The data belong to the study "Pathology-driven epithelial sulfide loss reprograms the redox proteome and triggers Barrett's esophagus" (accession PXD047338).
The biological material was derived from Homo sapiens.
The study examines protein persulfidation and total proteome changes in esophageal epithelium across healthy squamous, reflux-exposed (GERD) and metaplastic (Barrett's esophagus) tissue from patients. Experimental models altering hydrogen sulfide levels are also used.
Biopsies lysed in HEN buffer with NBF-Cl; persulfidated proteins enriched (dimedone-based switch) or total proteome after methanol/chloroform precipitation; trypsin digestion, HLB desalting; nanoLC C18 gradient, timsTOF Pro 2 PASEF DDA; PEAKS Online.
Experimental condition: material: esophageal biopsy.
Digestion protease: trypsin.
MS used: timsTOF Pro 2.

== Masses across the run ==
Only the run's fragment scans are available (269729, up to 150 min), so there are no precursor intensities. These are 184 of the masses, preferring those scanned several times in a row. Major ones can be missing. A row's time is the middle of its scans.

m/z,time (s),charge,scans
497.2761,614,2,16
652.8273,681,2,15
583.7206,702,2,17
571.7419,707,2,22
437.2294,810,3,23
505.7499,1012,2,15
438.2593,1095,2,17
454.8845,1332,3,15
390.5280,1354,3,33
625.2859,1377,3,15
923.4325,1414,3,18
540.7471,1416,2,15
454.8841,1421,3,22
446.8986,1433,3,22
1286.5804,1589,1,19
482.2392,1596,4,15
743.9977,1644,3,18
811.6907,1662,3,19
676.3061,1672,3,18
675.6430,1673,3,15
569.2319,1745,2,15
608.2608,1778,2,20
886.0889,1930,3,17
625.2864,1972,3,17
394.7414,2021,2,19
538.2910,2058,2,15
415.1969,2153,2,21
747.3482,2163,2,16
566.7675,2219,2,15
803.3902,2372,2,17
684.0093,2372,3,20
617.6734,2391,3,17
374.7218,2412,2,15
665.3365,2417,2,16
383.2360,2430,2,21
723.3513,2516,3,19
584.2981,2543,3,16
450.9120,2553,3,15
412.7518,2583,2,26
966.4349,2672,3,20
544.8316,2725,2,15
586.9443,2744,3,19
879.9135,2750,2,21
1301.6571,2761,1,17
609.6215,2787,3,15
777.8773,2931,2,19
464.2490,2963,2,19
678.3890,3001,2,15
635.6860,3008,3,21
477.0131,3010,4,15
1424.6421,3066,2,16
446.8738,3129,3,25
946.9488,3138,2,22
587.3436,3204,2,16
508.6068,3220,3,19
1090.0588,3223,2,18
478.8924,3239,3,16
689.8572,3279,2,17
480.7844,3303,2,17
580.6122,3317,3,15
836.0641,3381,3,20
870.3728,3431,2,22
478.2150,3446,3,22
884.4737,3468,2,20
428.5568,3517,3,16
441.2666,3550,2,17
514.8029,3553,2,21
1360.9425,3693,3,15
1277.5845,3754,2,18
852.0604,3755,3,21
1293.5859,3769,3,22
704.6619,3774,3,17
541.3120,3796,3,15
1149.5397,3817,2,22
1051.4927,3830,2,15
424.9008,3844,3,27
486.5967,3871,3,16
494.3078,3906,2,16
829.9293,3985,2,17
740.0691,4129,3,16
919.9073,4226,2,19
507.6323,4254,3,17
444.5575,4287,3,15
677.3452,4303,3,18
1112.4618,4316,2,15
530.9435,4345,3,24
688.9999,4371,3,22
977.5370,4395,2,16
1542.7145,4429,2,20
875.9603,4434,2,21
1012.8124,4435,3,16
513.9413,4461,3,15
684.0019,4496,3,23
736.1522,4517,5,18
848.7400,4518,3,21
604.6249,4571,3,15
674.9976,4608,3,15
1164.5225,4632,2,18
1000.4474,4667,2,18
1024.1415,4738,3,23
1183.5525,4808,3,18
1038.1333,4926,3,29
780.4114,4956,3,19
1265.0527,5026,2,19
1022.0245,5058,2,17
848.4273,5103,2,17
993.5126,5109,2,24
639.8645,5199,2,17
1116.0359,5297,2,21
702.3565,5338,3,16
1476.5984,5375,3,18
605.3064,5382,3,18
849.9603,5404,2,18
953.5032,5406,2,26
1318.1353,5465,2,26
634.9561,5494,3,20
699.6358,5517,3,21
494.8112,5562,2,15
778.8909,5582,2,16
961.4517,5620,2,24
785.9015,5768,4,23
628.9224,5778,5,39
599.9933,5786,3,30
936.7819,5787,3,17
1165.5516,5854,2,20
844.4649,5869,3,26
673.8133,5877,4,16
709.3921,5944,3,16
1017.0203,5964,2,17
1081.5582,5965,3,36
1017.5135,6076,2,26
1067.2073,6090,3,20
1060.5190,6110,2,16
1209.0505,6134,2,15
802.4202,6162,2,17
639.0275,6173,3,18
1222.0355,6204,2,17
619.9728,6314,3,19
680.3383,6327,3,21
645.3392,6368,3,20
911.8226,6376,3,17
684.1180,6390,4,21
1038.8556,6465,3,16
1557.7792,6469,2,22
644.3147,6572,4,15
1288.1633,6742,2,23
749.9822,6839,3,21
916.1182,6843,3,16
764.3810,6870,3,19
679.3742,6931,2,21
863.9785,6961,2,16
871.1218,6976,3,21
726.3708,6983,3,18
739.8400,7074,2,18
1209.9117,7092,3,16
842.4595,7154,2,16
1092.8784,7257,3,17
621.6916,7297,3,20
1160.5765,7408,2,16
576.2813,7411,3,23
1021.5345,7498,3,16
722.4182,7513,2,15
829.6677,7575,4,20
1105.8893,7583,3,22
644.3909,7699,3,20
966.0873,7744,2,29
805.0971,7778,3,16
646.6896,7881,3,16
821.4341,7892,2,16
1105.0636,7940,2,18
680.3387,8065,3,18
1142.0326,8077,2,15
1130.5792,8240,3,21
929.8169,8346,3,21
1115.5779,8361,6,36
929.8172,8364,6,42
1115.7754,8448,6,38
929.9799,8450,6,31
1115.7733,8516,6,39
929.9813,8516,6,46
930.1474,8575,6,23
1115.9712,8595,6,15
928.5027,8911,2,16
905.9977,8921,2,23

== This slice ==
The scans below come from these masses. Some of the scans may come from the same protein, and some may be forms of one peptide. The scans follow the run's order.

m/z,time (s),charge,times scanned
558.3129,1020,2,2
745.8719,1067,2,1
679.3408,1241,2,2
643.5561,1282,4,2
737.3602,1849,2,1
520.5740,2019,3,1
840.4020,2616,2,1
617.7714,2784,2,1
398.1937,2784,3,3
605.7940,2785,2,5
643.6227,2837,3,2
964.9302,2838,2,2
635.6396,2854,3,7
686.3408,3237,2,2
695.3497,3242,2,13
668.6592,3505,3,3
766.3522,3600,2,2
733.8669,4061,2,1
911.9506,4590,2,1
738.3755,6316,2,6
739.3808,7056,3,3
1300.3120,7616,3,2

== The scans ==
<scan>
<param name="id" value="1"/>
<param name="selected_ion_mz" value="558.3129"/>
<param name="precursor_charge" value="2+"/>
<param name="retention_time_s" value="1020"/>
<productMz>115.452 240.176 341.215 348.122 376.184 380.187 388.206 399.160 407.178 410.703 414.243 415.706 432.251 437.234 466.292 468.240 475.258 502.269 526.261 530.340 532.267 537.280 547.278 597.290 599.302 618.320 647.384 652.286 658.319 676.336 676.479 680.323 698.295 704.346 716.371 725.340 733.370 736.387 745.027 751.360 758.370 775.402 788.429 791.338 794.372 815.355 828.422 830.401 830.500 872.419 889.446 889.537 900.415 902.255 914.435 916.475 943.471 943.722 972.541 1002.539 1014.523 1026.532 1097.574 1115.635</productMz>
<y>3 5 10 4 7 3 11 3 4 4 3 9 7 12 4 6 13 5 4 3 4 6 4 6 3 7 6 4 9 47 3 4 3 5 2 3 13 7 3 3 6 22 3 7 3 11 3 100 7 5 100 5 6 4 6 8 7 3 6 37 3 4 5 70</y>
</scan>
Sequence: ILNVSNKGDR
Probability: 99%
Close rivals: none in contention
Source protein: Serine/threonine-protein kinase WNK1 (WNK1, Q9H4A3)
Fragment assignments:
475.26 → y4
676.34 → y6
775.40 → y7
388.21 → y7++
889.45 → y8
1002.54 → y9
341.22 → b3
658.32 → y6-H2O
758.37 → y7-NH3
872.42 → y8-NH3

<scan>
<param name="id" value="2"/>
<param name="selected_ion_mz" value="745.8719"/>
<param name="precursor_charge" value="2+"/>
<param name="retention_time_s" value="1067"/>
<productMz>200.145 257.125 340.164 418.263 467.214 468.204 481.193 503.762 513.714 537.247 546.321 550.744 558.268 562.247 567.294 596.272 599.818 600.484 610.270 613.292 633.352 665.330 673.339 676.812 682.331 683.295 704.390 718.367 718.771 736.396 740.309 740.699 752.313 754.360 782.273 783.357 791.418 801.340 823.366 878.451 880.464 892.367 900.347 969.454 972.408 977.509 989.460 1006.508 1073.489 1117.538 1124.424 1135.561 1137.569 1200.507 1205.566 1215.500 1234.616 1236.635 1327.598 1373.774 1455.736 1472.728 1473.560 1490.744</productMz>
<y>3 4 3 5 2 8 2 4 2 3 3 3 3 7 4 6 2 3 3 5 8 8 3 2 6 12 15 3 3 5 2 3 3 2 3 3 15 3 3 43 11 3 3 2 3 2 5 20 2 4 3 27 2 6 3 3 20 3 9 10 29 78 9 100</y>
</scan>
Sequence: QQVEQSSASQTGIK
Probability: 99%
Close rivals: none in contention
Source protein: Serine/threonine-protein kinase WNK1 (WNK1, Q9H4A3)
Fragment assignments:
418.26 → y4
546.32 → y5
633.35 → y6
704.39 → y7
791.42 → y8
878.45 → y9
1006.51 → y10
503.76 → y10++
1135.56 → y11
1234.62 → y12
257.13 → b2
613.29 → b5
1073.49 → b10
1117.54 → y11-H2O
673.34 → y13-NH3++
467.21 → b4-H2O
468.20 → b4-NH3
596.27 → b5-NH3
683.30 → b6-NH3
1327.60 → b13-NH3
1490.74 → precursor

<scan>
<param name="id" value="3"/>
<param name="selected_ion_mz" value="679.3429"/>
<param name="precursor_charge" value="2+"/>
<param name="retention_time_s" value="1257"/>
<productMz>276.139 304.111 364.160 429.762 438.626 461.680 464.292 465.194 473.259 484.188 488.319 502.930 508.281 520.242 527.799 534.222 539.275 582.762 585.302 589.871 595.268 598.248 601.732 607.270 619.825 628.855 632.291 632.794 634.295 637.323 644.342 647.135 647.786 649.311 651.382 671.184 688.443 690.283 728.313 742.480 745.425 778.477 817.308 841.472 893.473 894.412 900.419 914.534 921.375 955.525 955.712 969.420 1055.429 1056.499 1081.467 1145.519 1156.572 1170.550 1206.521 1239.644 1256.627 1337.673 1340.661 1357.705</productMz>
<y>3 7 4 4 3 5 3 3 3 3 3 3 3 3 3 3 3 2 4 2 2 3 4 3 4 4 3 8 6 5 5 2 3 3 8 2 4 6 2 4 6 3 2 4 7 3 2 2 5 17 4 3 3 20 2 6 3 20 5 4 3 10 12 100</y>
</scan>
Sequence: TSLM(diox)NQYVNKK
Probability: 90%
Close rivals: none in contention
Source protein: Ras-related protein Rab-7a (RAB7A, P51149)
Fragment assignments:
488.32 → y4
651.38 → y5
893.47 → y7
1056.50 → y8
585.30 → y9++
1256.63 → y10
465.19 → b4
969.42 → b8
520.24 → y8-NH3++
619.83 → y10-H2O++
690.28 → b6-NH3

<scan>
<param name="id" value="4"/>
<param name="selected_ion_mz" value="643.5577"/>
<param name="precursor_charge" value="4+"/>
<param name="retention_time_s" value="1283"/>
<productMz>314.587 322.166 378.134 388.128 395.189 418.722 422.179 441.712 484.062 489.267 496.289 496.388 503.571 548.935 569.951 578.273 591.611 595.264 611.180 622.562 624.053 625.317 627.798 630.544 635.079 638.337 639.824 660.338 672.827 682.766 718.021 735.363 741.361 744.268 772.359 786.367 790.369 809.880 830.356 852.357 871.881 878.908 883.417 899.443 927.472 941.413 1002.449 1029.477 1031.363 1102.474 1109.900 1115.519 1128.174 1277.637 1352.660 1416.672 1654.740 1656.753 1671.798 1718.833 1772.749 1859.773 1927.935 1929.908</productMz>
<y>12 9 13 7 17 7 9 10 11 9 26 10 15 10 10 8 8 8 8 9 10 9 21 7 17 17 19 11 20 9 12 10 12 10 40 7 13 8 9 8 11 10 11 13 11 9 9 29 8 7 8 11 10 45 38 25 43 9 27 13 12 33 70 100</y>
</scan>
Sequence: no peptide assigned

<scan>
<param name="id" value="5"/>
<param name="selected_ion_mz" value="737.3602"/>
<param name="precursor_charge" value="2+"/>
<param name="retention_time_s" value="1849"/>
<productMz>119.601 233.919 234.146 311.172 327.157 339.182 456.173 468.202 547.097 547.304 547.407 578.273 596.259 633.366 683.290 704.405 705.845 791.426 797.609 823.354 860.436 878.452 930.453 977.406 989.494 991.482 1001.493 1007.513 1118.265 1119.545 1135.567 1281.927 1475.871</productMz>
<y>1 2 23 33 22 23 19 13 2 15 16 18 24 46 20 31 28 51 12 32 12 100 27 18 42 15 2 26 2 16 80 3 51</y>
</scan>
Relative to scan 2, this peptide measures about 17.02 Da lighter. Recurring here: that scan's y6, y7, y8, y9 and y11. Moved by the same mass: that scan's b5 to 596.26.
Sequence: (pyro)-QQVEQSSASQTGIK
Probability: 90%
Close rivals: none in contention
Source protein: Serine/threonine-protein kinase WNK1 (WNK1, Q9H4A3)
Fragment assignments:
633.37 → y6
704.41 → y7
791.43 → y8
878.45 → y9
1135.57 → y11
468.20 → b4
596.26 → b5
683.29 → b6
860.44 → y9-H2O
989.49 → y10-NH3
823.35 → b8-H2O
311.17 → a3

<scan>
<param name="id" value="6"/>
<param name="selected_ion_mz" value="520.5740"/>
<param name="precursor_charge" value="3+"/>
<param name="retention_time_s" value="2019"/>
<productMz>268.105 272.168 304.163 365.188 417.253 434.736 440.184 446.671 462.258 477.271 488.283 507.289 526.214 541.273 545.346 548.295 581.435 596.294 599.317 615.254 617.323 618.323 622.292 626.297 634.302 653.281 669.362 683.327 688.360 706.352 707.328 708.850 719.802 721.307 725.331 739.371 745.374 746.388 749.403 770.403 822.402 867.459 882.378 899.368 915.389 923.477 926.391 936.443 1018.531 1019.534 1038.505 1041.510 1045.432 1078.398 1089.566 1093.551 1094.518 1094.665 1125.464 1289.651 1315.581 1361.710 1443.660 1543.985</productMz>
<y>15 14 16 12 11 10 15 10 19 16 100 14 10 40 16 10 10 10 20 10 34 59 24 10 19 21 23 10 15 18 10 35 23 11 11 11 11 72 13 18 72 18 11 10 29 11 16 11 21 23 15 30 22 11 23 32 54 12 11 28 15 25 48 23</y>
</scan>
Sequence: unknown

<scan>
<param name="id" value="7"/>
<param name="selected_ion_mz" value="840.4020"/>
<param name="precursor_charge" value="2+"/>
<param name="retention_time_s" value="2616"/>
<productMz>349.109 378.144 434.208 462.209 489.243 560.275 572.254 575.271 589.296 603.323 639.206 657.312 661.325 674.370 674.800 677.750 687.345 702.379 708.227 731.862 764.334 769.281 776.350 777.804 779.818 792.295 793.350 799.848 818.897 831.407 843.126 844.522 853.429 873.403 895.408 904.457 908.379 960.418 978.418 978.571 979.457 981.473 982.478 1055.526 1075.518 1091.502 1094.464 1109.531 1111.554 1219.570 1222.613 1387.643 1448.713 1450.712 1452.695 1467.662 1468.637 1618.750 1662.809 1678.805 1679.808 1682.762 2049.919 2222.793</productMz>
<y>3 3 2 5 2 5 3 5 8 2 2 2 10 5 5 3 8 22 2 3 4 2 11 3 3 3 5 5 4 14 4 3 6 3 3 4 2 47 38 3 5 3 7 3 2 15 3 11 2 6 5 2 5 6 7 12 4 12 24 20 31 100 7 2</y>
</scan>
Sequence: LVTM(ox)QIW(ox)DTAGQER
Probability: 90%
Close rivals: none in contention
Source protein: Ras-related protein Rab-7a (RAB7A, P51149)
Fragment assignments:
489.24 → y4
560.28 → y5
661.33 → y6
776.35 → y7
978.42 → y8
1091.50 → y9
1219.57 → y10
1467.66 → y12
589.30 → b5
702.38 → b6
904.46 → b7
960.42 → y8-H2O
674.80 → y11-H2O++
831.41 → precursor-H2O++
1679.81 → precursor

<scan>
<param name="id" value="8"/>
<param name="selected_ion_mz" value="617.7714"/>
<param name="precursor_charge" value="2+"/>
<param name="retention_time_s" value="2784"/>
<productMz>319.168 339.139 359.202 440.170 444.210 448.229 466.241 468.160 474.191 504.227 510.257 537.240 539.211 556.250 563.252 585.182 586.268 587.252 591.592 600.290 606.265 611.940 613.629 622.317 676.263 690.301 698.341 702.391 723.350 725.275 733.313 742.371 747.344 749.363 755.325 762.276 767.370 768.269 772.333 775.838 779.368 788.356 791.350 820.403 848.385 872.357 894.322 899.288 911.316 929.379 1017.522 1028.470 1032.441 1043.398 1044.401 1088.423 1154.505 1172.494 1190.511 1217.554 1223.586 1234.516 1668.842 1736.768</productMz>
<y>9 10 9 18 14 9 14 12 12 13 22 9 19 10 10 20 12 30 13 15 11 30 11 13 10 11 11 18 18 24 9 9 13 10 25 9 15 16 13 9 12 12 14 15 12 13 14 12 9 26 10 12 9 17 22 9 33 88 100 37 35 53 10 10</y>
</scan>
Sequence: KDAEAWFTSR with an aluminium ion in place of three protons (+23.958 Da); the site is not settled
Probability: 35%
Close rivals: none in contention
Source protein: Keratin, type I cytoskeletal 19 (KRT19, P08727) (or a close relative), if the peptide is right
Fragment assignments:
510.26 → y4
767.37 → y6
468.16 → b4
539.21 → b5
725.28 → b6
872.36 → b7
749.36 → y6-H2O
1088.42 → y9-H2O
1043.40 → b9-NH3

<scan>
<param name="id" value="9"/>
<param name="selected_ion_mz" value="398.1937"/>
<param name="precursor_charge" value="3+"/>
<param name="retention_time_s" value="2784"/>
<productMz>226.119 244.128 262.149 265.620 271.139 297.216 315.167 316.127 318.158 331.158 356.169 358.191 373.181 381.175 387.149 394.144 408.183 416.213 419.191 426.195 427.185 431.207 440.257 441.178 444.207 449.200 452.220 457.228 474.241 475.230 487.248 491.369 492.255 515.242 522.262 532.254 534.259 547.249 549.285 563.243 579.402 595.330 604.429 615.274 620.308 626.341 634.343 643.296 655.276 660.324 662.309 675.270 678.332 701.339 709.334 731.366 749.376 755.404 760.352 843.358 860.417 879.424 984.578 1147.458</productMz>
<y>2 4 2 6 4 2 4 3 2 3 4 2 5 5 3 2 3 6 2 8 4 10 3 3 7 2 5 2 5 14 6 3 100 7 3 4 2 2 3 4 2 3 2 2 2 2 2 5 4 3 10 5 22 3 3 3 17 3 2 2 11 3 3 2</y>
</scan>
Sequence: KDAEAWFT(-h2o)SR
Probability: 85%
Close rivals: KDAEAWFTS(-h2o)R (5%)
The peaks do not settle the modification site.
Source protein: Keratin, type I cytoskeletal 19 (KRT19, P08727) (or a close relative)
Fragment assignments, assuming the first:
262.15 → y2
492.26 → y4
678.33 → y5
749.38 → y6
475.23 → y8++
244.13 → b2
315.17 → b3
444.21 → b4
515.24 → b5
701.34 → b6
474.24 → y4-H2O
660.32 → y5-H2O
331.16 → y5-NH3++
731.37 → y6-H2O
860.42 → y7-H2O
226.12 → b2-H2O
426.20 → b4-H2O
427.19 → b4-NH3
416.21 → a4
487.25 → a5
387.15 → int(DAEA)

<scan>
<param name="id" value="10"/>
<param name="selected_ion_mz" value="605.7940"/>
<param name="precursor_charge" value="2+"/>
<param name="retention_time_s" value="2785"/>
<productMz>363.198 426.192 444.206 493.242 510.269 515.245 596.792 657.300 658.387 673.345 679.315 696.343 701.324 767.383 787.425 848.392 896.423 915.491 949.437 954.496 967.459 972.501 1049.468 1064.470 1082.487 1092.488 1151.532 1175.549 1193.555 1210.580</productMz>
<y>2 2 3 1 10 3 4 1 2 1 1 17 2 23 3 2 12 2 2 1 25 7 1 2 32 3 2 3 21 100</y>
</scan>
Against scan 9, the neutral mass is about 18.01 Da heavier. Recurring here: that scan's b4, b5 and b6. Shifted by that mass: scan 9's y4 to 510.27, y5 to 696.34, y6 to 767.38.
Sequence: KDAEAWFTSR
Probability: 99%
Close rivals: none in contention
Source protein: Keratin, type I cytoskeletal 19 (KRT19, P08727) (or a close relative)
Fragment assignments:
363.20 → y3
510.27 → y4
696.34 → y5
767.38 → y6
896.42 → y7
967.46 → y8
1082.49 → y9
444.21 → b4
515.25 → b5
701.32 → b6
848.39 → b7
949.44 → b8
493.24 → y4-NH3
679.32 → y5-NH3
1064.47 → y9-H2O
596.79 → precursor-H2O++
1210.58 → precursor

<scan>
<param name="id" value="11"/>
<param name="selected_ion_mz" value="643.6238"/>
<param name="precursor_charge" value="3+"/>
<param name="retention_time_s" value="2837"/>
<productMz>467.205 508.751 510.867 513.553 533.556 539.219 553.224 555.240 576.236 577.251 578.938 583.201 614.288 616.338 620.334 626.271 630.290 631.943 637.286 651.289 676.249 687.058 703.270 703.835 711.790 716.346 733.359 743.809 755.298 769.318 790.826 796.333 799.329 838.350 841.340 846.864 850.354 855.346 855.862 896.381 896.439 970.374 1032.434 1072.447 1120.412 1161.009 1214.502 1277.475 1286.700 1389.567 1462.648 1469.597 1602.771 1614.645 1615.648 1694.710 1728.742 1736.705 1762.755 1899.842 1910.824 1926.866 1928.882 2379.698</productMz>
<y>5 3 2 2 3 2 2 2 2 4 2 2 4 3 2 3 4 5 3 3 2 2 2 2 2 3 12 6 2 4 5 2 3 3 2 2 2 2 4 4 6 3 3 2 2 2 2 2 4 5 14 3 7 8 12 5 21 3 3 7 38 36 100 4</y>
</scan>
Sequence: SLLEGQEDHYNNLSASK with an aluminium ion in place of three protons (+23.958 Da); the site is not settled
Probability: 40%
Close rivals: none in contention
Source protein: Keratin, type I cytoskeletal 19 (KRT19, P08727) (or a close relative), if the peptide is right
Fragment assignments:
896.44 → y8
1462.65 → y13
1615.65 → y14
539.22 → y14+++
1728.74 → y15
467.21 → b4
769.32 → b13++
716.35 → y7-NH3
630.29 → y11-H2O++
799.33 → y14-H2O++
855.86 → y15-H2O++

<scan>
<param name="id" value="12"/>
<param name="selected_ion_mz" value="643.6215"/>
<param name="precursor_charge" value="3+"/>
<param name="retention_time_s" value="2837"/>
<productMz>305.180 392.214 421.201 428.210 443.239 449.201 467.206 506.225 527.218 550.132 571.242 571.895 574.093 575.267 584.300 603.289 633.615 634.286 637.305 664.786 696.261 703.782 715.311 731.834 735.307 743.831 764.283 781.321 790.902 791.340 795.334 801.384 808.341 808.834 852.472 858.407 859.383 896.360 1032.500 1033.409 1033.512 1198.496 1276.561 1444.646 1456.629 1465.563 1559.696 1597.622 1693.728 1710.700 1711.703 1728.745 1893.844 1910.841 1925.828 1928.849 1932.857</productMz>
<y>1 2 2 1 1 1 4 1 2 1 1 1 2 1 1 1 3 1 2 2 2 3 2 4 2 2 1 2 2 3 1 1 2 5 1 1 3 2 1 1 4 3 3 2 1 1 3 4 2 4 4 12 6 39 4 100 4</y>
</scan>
Sequence: SLLEGQEDHYNNLSASK, carrying an aluminium ion in place of three protons (+23.958 Da) at an undetermined site
Probability: 90%
Close rivals: none in contention
Source protein: Keratin, type I cytoskeletal 19 (KRT19, P08727) (or a close relative)
Fragment assignments:
305.18 → y3
392.21 → y4
1033.51 → y9
731.83 → y13++
808.34 → y14++
1728.75 → y15
467.21 → b4
781.32 → b7
896.36 → b8
1033.41 → b9
1444.65 → y13-H2O
1597.62 → y14-H2O
1710.70 → y15-H2O
1711.70 → y15-NH3
449.20 → b4-H2O
506.23 → b5-H2O
634.29 → b6-H2O
703.78 → b12-H2O++
1928.85 → precursor

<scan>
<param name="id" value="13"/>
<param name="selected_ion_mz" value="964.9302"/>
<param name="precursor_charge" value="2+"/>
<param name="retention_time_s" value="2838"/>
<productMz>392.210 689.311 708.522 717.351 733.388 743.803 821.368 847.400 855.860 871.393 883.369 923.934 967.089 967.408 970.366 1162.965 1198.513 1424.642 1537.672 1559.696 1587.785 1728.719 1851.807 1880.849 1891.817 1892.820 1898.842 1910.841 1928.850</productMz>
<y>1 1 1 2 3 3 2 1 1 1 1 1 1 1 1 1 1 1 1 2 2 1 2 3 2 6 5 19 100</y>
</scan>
Sequence: SLLEGQEDHYNNLSASK and an aluminium ion in place of three protons (+23.958 Da), position not fixed by the fragments
Probability: 40%
Close rivals: none in contention
Source protein: Keratin, type I cytoskeletal 19 (KRT19, P08727) (or a close relative), if the peptide is right
Fragment assignments:
392.21 → y4
733.39 → y7
1728.72 → y15
1537.67 → b13
855.86 → y15-H2O++
883.37 → b16-NH3++
1928.85 → precursor

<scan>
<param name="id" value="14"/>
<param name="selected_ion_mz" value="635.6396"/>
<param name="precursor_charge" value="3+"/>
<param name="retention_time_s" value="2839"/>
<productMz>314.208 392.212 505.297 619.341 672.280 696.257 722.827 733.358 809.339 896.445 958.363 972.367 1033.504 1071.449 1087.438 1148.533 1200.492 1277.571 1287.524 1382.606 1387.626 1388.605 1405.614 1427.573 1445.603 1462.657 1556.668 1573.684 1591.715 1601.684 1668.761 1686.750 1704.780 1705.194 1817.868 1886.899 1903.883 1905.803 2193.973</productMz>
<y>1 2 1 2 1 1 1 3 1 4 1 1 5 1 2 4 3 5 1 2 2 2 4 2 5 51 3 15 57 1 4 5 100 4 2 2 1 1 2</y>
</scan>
Relative to scan 12, this peptide measures about 23.95 Da lighter. The peaks in common include that scan's y4 and y9. Moved by the same mass: scan 12's y15 to 1704.78.
Sequence: SLLEGQEDHYNNLSASK
Probability: 99%
Close rivals: none in contention
Source protein: Keratin, type I cytoskeletal 19 (KRT19, P08727) (or a close relative)
Fragment assignments:
392.21 → y4
505.30 → y5
619.34 → y6
896.45 → y8
1033.50 → y9
1148.53 → y10
1277.57 → y11
1405.61 → y12
1462.66 → y13
1591.72 → y14
1704.78 → y15
1817.87 → y16
314.21 → b3
1387.63 → y12-H2O
1388.61 → y12-NH3
722.83 → y13-H2O++
1573.68 → y14-H2O
1686.75 → y15-H2O
1382.61 → b12-H2O

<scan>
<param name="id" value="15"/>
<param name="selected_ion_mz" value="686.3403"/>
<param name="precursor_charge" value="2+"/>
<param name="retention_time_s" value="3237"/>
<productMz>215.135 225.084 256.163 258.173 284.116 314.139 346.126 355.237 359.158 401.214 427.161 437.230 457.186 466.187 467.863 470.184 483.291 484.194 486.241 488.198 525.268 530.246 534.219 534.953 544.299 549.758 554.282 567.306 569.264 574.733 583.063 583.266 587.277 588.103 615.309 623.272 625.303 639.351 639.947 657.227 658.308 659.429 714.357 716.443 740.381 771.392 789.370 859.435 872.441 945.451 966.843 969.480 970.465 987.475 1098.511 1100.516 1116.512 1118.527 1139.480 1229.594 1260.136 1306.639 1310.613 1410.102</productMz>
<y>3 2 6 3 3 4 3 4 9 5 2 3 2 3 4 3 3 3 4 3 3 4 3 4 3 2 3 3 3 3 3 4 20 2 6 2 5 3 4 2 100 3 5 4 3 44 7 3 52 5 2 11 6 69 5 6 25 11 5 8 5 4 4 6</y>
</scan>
Sequence: AALEDTLAET(-h2o)EAR
Probability: 45%
Close rivals: AALEDTLAETE(-h2o)AR (25%); AALEDTLAE(-h2o)TEAR (20%)
The peaks do not settle the modification site.
Source protein: Keratin, type I cytoskeletal 19 (KRT19, P08727) (or a close relative)
Fragment assignments, assuming the first:
587.28 → y5
658.31 → y6
771.39 → y7
872.44 → y8
987.48 → y9
1116.51 → y10
1229.59 → y11
615.31 → y11++
256.16 → b3
714.36 → b7
569.26 → y5-H2O
969.48 → y9-H2O
970.47 → y9-NH3
1098.51 → y10-H2O
549.76 → y10-H2O++
583.27 → b6-H2O

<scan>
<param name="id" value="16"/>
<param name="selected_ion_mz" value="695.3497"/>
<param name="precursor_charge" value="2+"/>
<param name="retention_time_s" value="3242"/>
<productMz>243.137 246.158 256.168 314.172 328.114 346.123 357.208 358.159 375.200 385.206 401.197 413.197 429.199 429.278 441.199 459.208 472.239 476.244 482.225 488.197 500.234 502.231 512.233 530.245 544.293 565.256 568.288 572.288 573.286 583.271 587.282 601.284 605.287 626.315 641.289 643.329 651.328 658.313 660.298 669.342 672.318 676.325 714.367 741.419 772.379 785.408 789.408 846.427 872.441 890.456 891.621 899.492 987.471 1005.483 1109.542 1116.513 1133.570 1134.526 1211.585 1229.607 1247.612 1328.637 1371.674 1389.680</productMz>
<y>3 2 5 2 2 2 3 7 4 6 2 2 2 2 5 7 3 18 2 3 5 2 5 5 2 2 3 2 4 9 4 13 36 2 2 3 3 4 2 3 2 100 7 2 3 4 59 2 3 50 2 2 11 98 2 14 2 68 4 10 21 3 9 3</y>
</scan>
Sequence: AALEDTLAETEAR
Probability: 99%
Close rivals: none in contention
Source protein: Keratin, type I cytoskeletal 19 (KRT19, P08727) (or a close relative)
Fragment assignments:
246.16 → y2
375.20 → y3
476.24 → y4
605.29 → y5
676.33 → y6
789.41 → y7
890.46 → y8
1005.48 → y9
1134.53 → y10
1247.61 → y11
256.17 → b3
385.21 → b4
500.23 → b5
601.28 → b6
714.37 → b7
785.41 → b8
587.28 → y5-H2O
658.31 → y6-H2O
772.38 → y7-NH3
872.44 → y8-H2O
987.47 → y9-H2O
1116.51 → y10-H2O
1229.61 → y11-H2O
482.23 → b5-H2O
583.27 → b6-H2O
472.24 → a5
573.29 → a6
1389.68 → precursor
314.17 → int(ALE)
328.11 → int(EDT-H2O)
346.12 → int(EDT)
358.16 → int(LED)
429.20 → int(ALED)
459.21 → int(LEDT)

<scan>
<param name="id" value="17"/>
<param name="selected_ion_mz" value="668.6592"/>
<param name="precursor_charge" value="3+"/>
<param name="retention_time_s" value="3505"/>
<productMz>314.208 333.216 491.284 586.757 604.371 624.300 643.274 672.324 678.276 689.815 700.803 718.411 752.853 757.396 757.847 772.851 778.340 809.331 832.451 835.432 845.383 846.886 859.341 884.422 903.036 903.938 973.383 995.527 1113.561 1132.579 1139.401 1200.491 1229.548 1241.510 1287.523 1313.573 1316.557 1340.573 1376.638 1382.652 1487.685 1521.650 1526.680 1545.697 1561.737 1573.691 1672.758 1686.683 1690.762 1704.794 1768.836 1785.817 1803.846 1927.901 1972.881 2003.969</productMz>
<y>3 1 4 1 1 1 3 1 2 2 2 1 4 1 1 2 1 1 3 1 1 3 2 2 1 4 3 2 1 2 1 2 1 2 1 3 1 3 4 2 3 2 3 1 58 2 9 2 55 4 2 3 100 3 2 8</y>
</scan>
Compared with scan 14, the neutral mass is about 99.06 Da heavier. Shared peaks include that scan's b3. Shifted by that mass: that scan's y6 to 718.41 (y7 here), y9 to 1132.58 (y10 here), y11 to 1376.64 (y12 here), y13 to 1561.74 (y14 here), y14 to 1690.76 (y15 here).
Sequence: SLLEGQEDHYNNLSASKV
Probability: 99%
Close rivals: none in contention
Source protein: Keratin, type I cytoskeletal 19 (KRT19, P08727) (or a close relative)
Fragment assignments:
333.22 → y3
491.28 → y5
604.37 → y6
718.41 → y7
832.45 → y8
995.53 → y9
1132.58 → y10
624.30 → y11++
1376.64 → y12
752.85 → y13++
1561.74 → y14
1690.76 → y15
1803.85 → y16
314.21 → b3
586.76 → b10++
700.80 → b12++
1487.69 → y13-NH3
772.85 → y14-NH3++
1672.76 → y15-H2O
1785.82 → y16-H2O
2003.97 → precursor

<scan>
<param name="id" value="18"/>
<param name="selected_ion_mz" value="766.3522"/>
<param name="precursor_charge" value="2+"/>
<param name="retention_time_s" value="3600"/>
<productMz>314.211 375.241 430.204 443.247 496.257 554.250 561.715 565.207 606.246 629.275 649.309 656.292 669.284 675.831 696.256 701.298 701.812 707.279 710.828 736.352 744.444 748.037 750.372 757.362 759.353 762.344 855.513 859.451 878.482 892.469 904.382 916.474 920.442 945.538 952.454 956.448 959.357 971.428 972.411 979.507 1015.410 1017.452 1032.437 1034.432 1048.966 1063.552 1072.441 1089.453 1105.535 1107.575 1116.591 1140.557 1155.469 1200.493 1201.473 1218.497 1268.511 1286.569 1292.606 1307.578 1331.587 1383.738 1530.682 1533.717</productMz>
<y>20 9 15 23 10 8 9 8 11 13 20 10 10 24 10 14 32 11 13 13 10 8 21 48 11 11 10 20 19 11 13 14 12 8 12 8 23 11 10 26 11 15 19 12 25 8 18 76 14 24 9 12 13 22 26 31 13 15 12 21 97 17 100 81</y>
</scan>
Compared with scan 14, this peptide measures about 373.21 Da lighter. Recurring here: scan 14's b3. Moved by the same mass: that scan's y11 to 904.38 (y7 here), y13 to 1089.45 (y9 here), y14 to 1218.50 (y10 here), y15 to 1331.59 (y11 here).
Sequence: SLLEGQEDHYNNL
Probability: 99%
Close rivals: none in contention
Source protein: Keratin, type I cytoskeletal 19 (KRT19, P08727) (or a close relative)
Fragment assignments:
904.38 → y7
1032.44 → y8
1089.45 → y9
1218.50 → y10
1331.59 → y11
314.21 → b3
443.25 → b4
757.36 → b7
1286.57 → b11
1015.41 → y8-NH3
1072.44 → y9-NH3
1200.49 → y10-H2O
1201.47 → y10-NH3

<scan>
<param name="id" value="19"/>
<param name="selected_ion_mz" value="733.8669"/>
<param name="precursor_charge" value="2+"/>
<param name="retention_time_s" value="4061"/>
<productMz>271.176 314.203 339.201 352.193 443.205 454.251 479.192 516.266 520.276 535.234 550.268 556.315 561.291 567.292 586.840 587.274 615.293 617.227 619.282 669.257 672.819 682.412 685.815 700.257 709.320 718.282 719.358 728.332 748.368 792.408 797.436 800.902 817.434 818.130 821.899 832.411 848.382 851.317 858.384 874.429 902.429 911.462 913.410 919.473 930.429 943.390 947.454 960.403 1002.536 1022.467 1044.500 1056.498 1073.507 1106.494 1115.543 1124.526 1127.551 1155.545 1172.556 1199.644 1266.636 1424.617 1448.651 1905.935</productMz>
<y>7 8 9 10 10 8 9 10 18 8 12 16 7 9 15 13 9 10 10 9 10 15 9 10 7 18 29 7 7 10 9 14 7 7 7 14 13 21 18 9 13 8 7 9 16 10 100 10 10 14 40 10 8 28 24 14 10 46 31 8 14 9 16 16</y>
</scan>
Sequence: VITNQYNNPAGLY
Probability: 99%
Close rivals: none in contention
Source protein: PDZ and LIM domain protein 1 (PDLIM1, O00151)
Fragment assignments:
352.19 → y3
520.28 → y5
748.37 → y7
314.20 → b3
556.32 → b5
719.36 → b6
947.45 → b8
1044.50 → b9
1115.54 → b10
1172.56 → b11
1022.47 → y9-NH3
930.43 → b8-NH3
1155.55 → b11-NH3
339.20 → int(PAGL)

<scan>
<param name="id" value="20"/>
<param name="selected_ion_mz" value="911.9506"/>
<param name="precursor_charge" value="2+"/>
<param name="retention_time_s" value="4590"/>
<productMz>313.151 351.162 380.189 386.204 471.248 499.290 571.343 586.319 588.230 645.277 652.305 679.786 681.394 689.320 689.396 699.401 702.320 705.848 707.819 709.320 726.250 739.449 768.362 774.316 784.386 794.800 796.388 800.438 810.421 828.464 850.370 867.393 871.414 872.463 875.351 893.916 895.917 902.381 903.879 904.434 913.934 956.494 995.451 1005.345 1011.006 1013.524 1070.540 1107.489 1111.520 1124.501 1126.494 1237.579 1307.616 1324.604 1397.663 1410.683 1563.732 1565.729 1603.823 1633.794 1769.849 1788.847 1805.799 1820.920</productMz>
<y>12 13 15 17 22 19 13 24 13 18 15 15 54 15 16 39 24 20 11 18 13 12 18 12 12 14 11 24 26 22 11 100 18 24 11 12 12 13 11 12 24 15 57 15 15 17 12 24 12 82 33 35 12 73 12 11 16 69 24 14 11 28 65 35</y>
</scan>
Sequence: SGLQLSLEQGTGENSFR
Probability: 99%
Close rivals: none in contention
Source protein: Nuclear autoantigen Sp-100 (SP100, P23497)
Fragment assignments:
652.31 → y5
709.32 → y6
867.39 → y8
995.45 → y9
1124.50 → y10
1237.58 → y11
1324.60 → y12
1565.73 → y14
386.20 → b4
499.29 → b5
586.32 → b6
699.40 → b7
956.49 → b9
1013.52 → b10
850.37 → y8-NH3
1107.49 → y10-NH3
681.39 → b7-H2O
810.42 → b8-H2O
1397.66 → b14-NH3

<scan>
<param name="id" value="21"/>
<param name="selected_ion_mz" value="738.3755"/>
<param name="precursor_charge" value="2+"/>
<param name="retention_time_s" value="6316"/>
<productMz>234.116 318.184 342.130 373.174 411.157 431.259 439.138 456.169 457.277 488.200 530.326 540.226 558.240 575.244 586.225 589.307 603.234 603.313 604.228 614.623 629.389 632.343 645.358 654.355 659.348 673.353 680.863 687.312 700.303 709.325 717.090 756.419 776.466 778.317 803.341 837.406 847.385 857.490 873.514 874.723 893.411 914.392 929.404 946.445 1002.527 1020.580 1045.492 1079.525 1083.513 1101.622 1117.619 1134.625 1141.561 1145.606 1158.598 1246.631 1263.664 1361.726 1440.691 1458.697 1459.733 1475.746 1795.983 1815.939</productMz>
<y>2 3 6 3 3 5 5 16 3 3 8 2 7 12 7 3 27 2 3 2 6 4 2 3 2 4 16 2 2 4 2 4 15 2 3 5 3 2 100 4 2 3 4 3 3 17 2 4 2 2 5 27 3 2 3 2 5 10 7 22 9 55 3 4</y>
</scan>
Sequence: DPENFPFVVLGNK
Probability: 99%
Close rivals: none in contention
Source protein: Ras-related protein Rab-7a (RAB7A, P51149)
Fragment assignments:
431.26 → y4
530.33 → y5
629.39 → y6
776.47 → y7
873.51 → y8
1020.58 → y9
1134.63 → y10
1263.66 → y11
632.34 → y11++
680.86 → y12++
342.13 → b3
456.17 → b4
603.23 → b5
1045.49 → b9
1246.63 → y11-NH3
439.14 → b4-NH3
929.40 → b8-NH3
1141.56 → b10-NH3
575.24 → a5
1475.75 → precursor

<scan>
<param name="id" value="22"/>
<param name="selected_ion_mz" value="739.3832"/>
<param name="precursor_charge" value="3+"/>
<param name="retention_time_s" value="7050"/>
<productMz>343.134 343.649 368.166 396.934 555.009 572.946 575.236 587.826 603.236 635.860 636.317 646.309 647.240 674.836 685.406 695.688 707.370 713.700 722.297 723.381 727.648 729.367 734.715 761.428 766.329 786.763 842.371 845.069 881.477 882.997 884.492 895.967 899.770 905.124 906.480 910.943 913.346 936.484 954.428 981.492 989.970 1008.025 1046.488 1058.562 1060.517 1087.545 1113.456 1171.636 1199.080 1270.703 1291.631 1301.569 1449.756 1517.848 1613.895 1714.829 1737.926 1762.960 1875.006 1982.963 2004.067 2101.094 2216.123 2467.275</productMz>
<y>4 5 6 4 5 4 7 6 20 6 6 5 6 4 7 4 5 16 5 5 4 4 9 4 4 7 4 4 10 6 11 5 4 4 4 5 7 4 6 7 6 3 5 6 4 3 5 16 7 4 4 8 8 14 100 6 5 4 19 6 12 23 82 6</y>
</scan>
Against scan 21, this peptide measures about 740.39 Da heavier. Recurring here: that scan's b5. Moved by the same mass: scan 21's y4 to 1171.64 (y10 here), y5 to 1270.70 (y11 here), y8 to 1613.90 (y14 here), y10 to 1875.01 (y16 here), y11 to 2004.07 (y17 here).
Sequence: DPENFPFVVLGNKIDLENR
Probability: 99%
Close rivals: none in contention
Source protein: Ras-related protein Rab-7a (RAB7A, P51149)
Fragment assignments:
646.31 → y5
1058.56 → y9
1171.64 → y10
1270.70 → y11
635.86 → y11++
685.41 → y12++
1613.90 → y14
1875.01 → y16
2004.07 → y17
2101.09 → y18
603.24 → b5
729.37 → b13++
2216.12 → precursor

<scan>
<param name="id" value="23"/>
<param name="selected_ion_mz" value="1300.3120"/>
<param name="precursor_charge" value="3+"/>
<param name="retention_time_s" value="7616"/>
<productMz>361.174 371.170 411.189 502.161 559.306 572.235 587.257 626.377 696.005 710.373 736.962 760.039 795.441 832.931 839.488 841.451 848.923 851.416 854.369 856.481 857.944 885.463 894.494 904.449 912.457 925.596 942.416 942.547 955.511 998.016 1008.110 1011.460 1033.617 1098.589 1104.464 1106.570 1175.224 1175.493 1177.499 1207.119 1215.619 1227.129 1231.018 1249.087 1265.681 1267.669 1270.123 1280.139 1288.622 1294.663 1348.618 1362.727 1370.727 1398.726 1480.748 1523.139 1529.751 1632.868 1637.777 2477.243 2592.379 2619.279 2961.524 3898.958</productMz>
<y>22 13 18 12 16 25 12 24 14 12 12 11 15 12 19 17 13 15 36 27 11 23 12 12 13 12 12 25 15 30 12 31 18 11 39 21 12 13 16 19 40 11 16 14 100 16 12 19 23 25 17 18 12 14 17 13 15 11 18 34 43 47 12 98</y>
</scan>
Sequence: ALTQVLSQANTGGVQSTLLLNN(deam)EGSLLAYSGYGDTDAR
Probability: 25%
Close rivals: ALTQVLSQANTGGVQSTLLLN(deam)NEGSLLAYSGYGDTDAR (20%)
The peaks do not settle the modification site.
Source protein: Ragulator complex protein LAMTOR2 (LAMTOR2, Q9Y2Q5), if the peptide is right
Fragment assignments, assuming the first:
854.37 → y8
1104.46 → y10
1175.49 → y11
1280.14 → y24++
1529.75 → y30++
626.38 → b6
894.49 → b9-H2O
1294.66 → precursor-NH3+++
3898.96 → precursor

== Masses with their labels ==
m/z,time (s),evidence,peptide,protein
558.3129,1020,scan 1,ILNVSNKGDR,WNK1
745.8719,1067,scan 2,QQVEQSSASQTGIK,WNK1
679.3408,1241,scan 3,TSLM(diox)NQYVNKK,RAB7A
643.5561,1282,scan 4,not assigned,-
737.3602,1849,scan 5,(pyro)-QQVEQSSASQTGIK,WNK1
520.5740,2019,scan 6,not assigned,-
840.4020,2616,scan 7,LVTM(ox)QIW(ox)DTAGQER,RAB7A
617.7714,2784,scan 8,KDAEAWFTSR with an aluminium ion in place of three protons (+23.958 Da); the site is not settled (only a guess),"KRT19 (or a close relative), if the peptide is right"
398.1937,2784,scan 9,KDAEAWFT(-h2o)SR (site uncertain),KRT19 (or a close relative)
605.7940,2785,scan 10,KDAEAWFTSR,KRT19 (or a close relative)
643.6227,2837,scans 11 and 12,SLLEGQEDHYNNLSASK + an aluminium ion in place of three protons (+23.958 Da) (site open),KRT19 (or a close relative)
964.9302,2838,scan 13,SLLEGQEDHYNNLSASK + an aluminium ion in place of three protons (+23.958 Da) (site open) (only a guess),"KRT19 (or a close relative), if the peptide is right"
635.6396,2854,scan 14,SLLEGQEDHYNNLSASK,KRT19 (or a close relative)
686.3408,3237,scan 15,AALEDTLAET(-h2o)EAR (site uncertain),KRT19 (or a close relative)
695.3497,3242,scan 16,AALEDTLAETEAR,KRT19 (or a close relative)
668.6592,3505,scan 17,SLLEGQEDHYNNLSASKV,KRT19 (or a close relative)
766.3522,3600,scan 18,SLLEGQEDHYNNL,KRT19 (or a close relative)
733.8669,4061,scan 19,VITNQYNNPAGLY,PDLIM1
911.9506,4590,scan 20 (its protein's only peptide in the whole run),SGLQLSLEQGTGENSFR,SP100 (rests on one peptide)
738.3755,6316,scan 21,DPENFPFVVLGNK,RAB7A
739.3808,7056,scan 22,DPENFPFVVLGNKIDLENR,RAB7A
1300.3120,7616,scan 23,ALTQVLSQANTGGVQSTLLLNN(deam)EGSLLAYSGYGDTDAR (only a guess),"LAMTOR2, if the peptide is right"

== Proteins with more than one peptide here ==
- Scans 1, 2 and 5: 2 peptides of Serine/threonine-protein kinase WNK1 (WNK1, Q9H4A3). These scans cover residues 591-604 and 1122-1131 of its 2382 residues.
- Scans 3, 7, 21 and 22: 4 peptides of Ras-related protein Rab-7a (RAB7A, P51149). These scans cover residues 22-32, 56-69 and 114-132 of its 207 residues.
- Scans 9, 10, 12, 14, 15, 16, 17 and 18: 5 peptides of Keratin, type I cytoskeletal 19 (KRT19, P08727). These scans cover residues 265-274, 318-330 and 382-399 of its 400 residues. Scans 8, 11 and 13 may belong here too.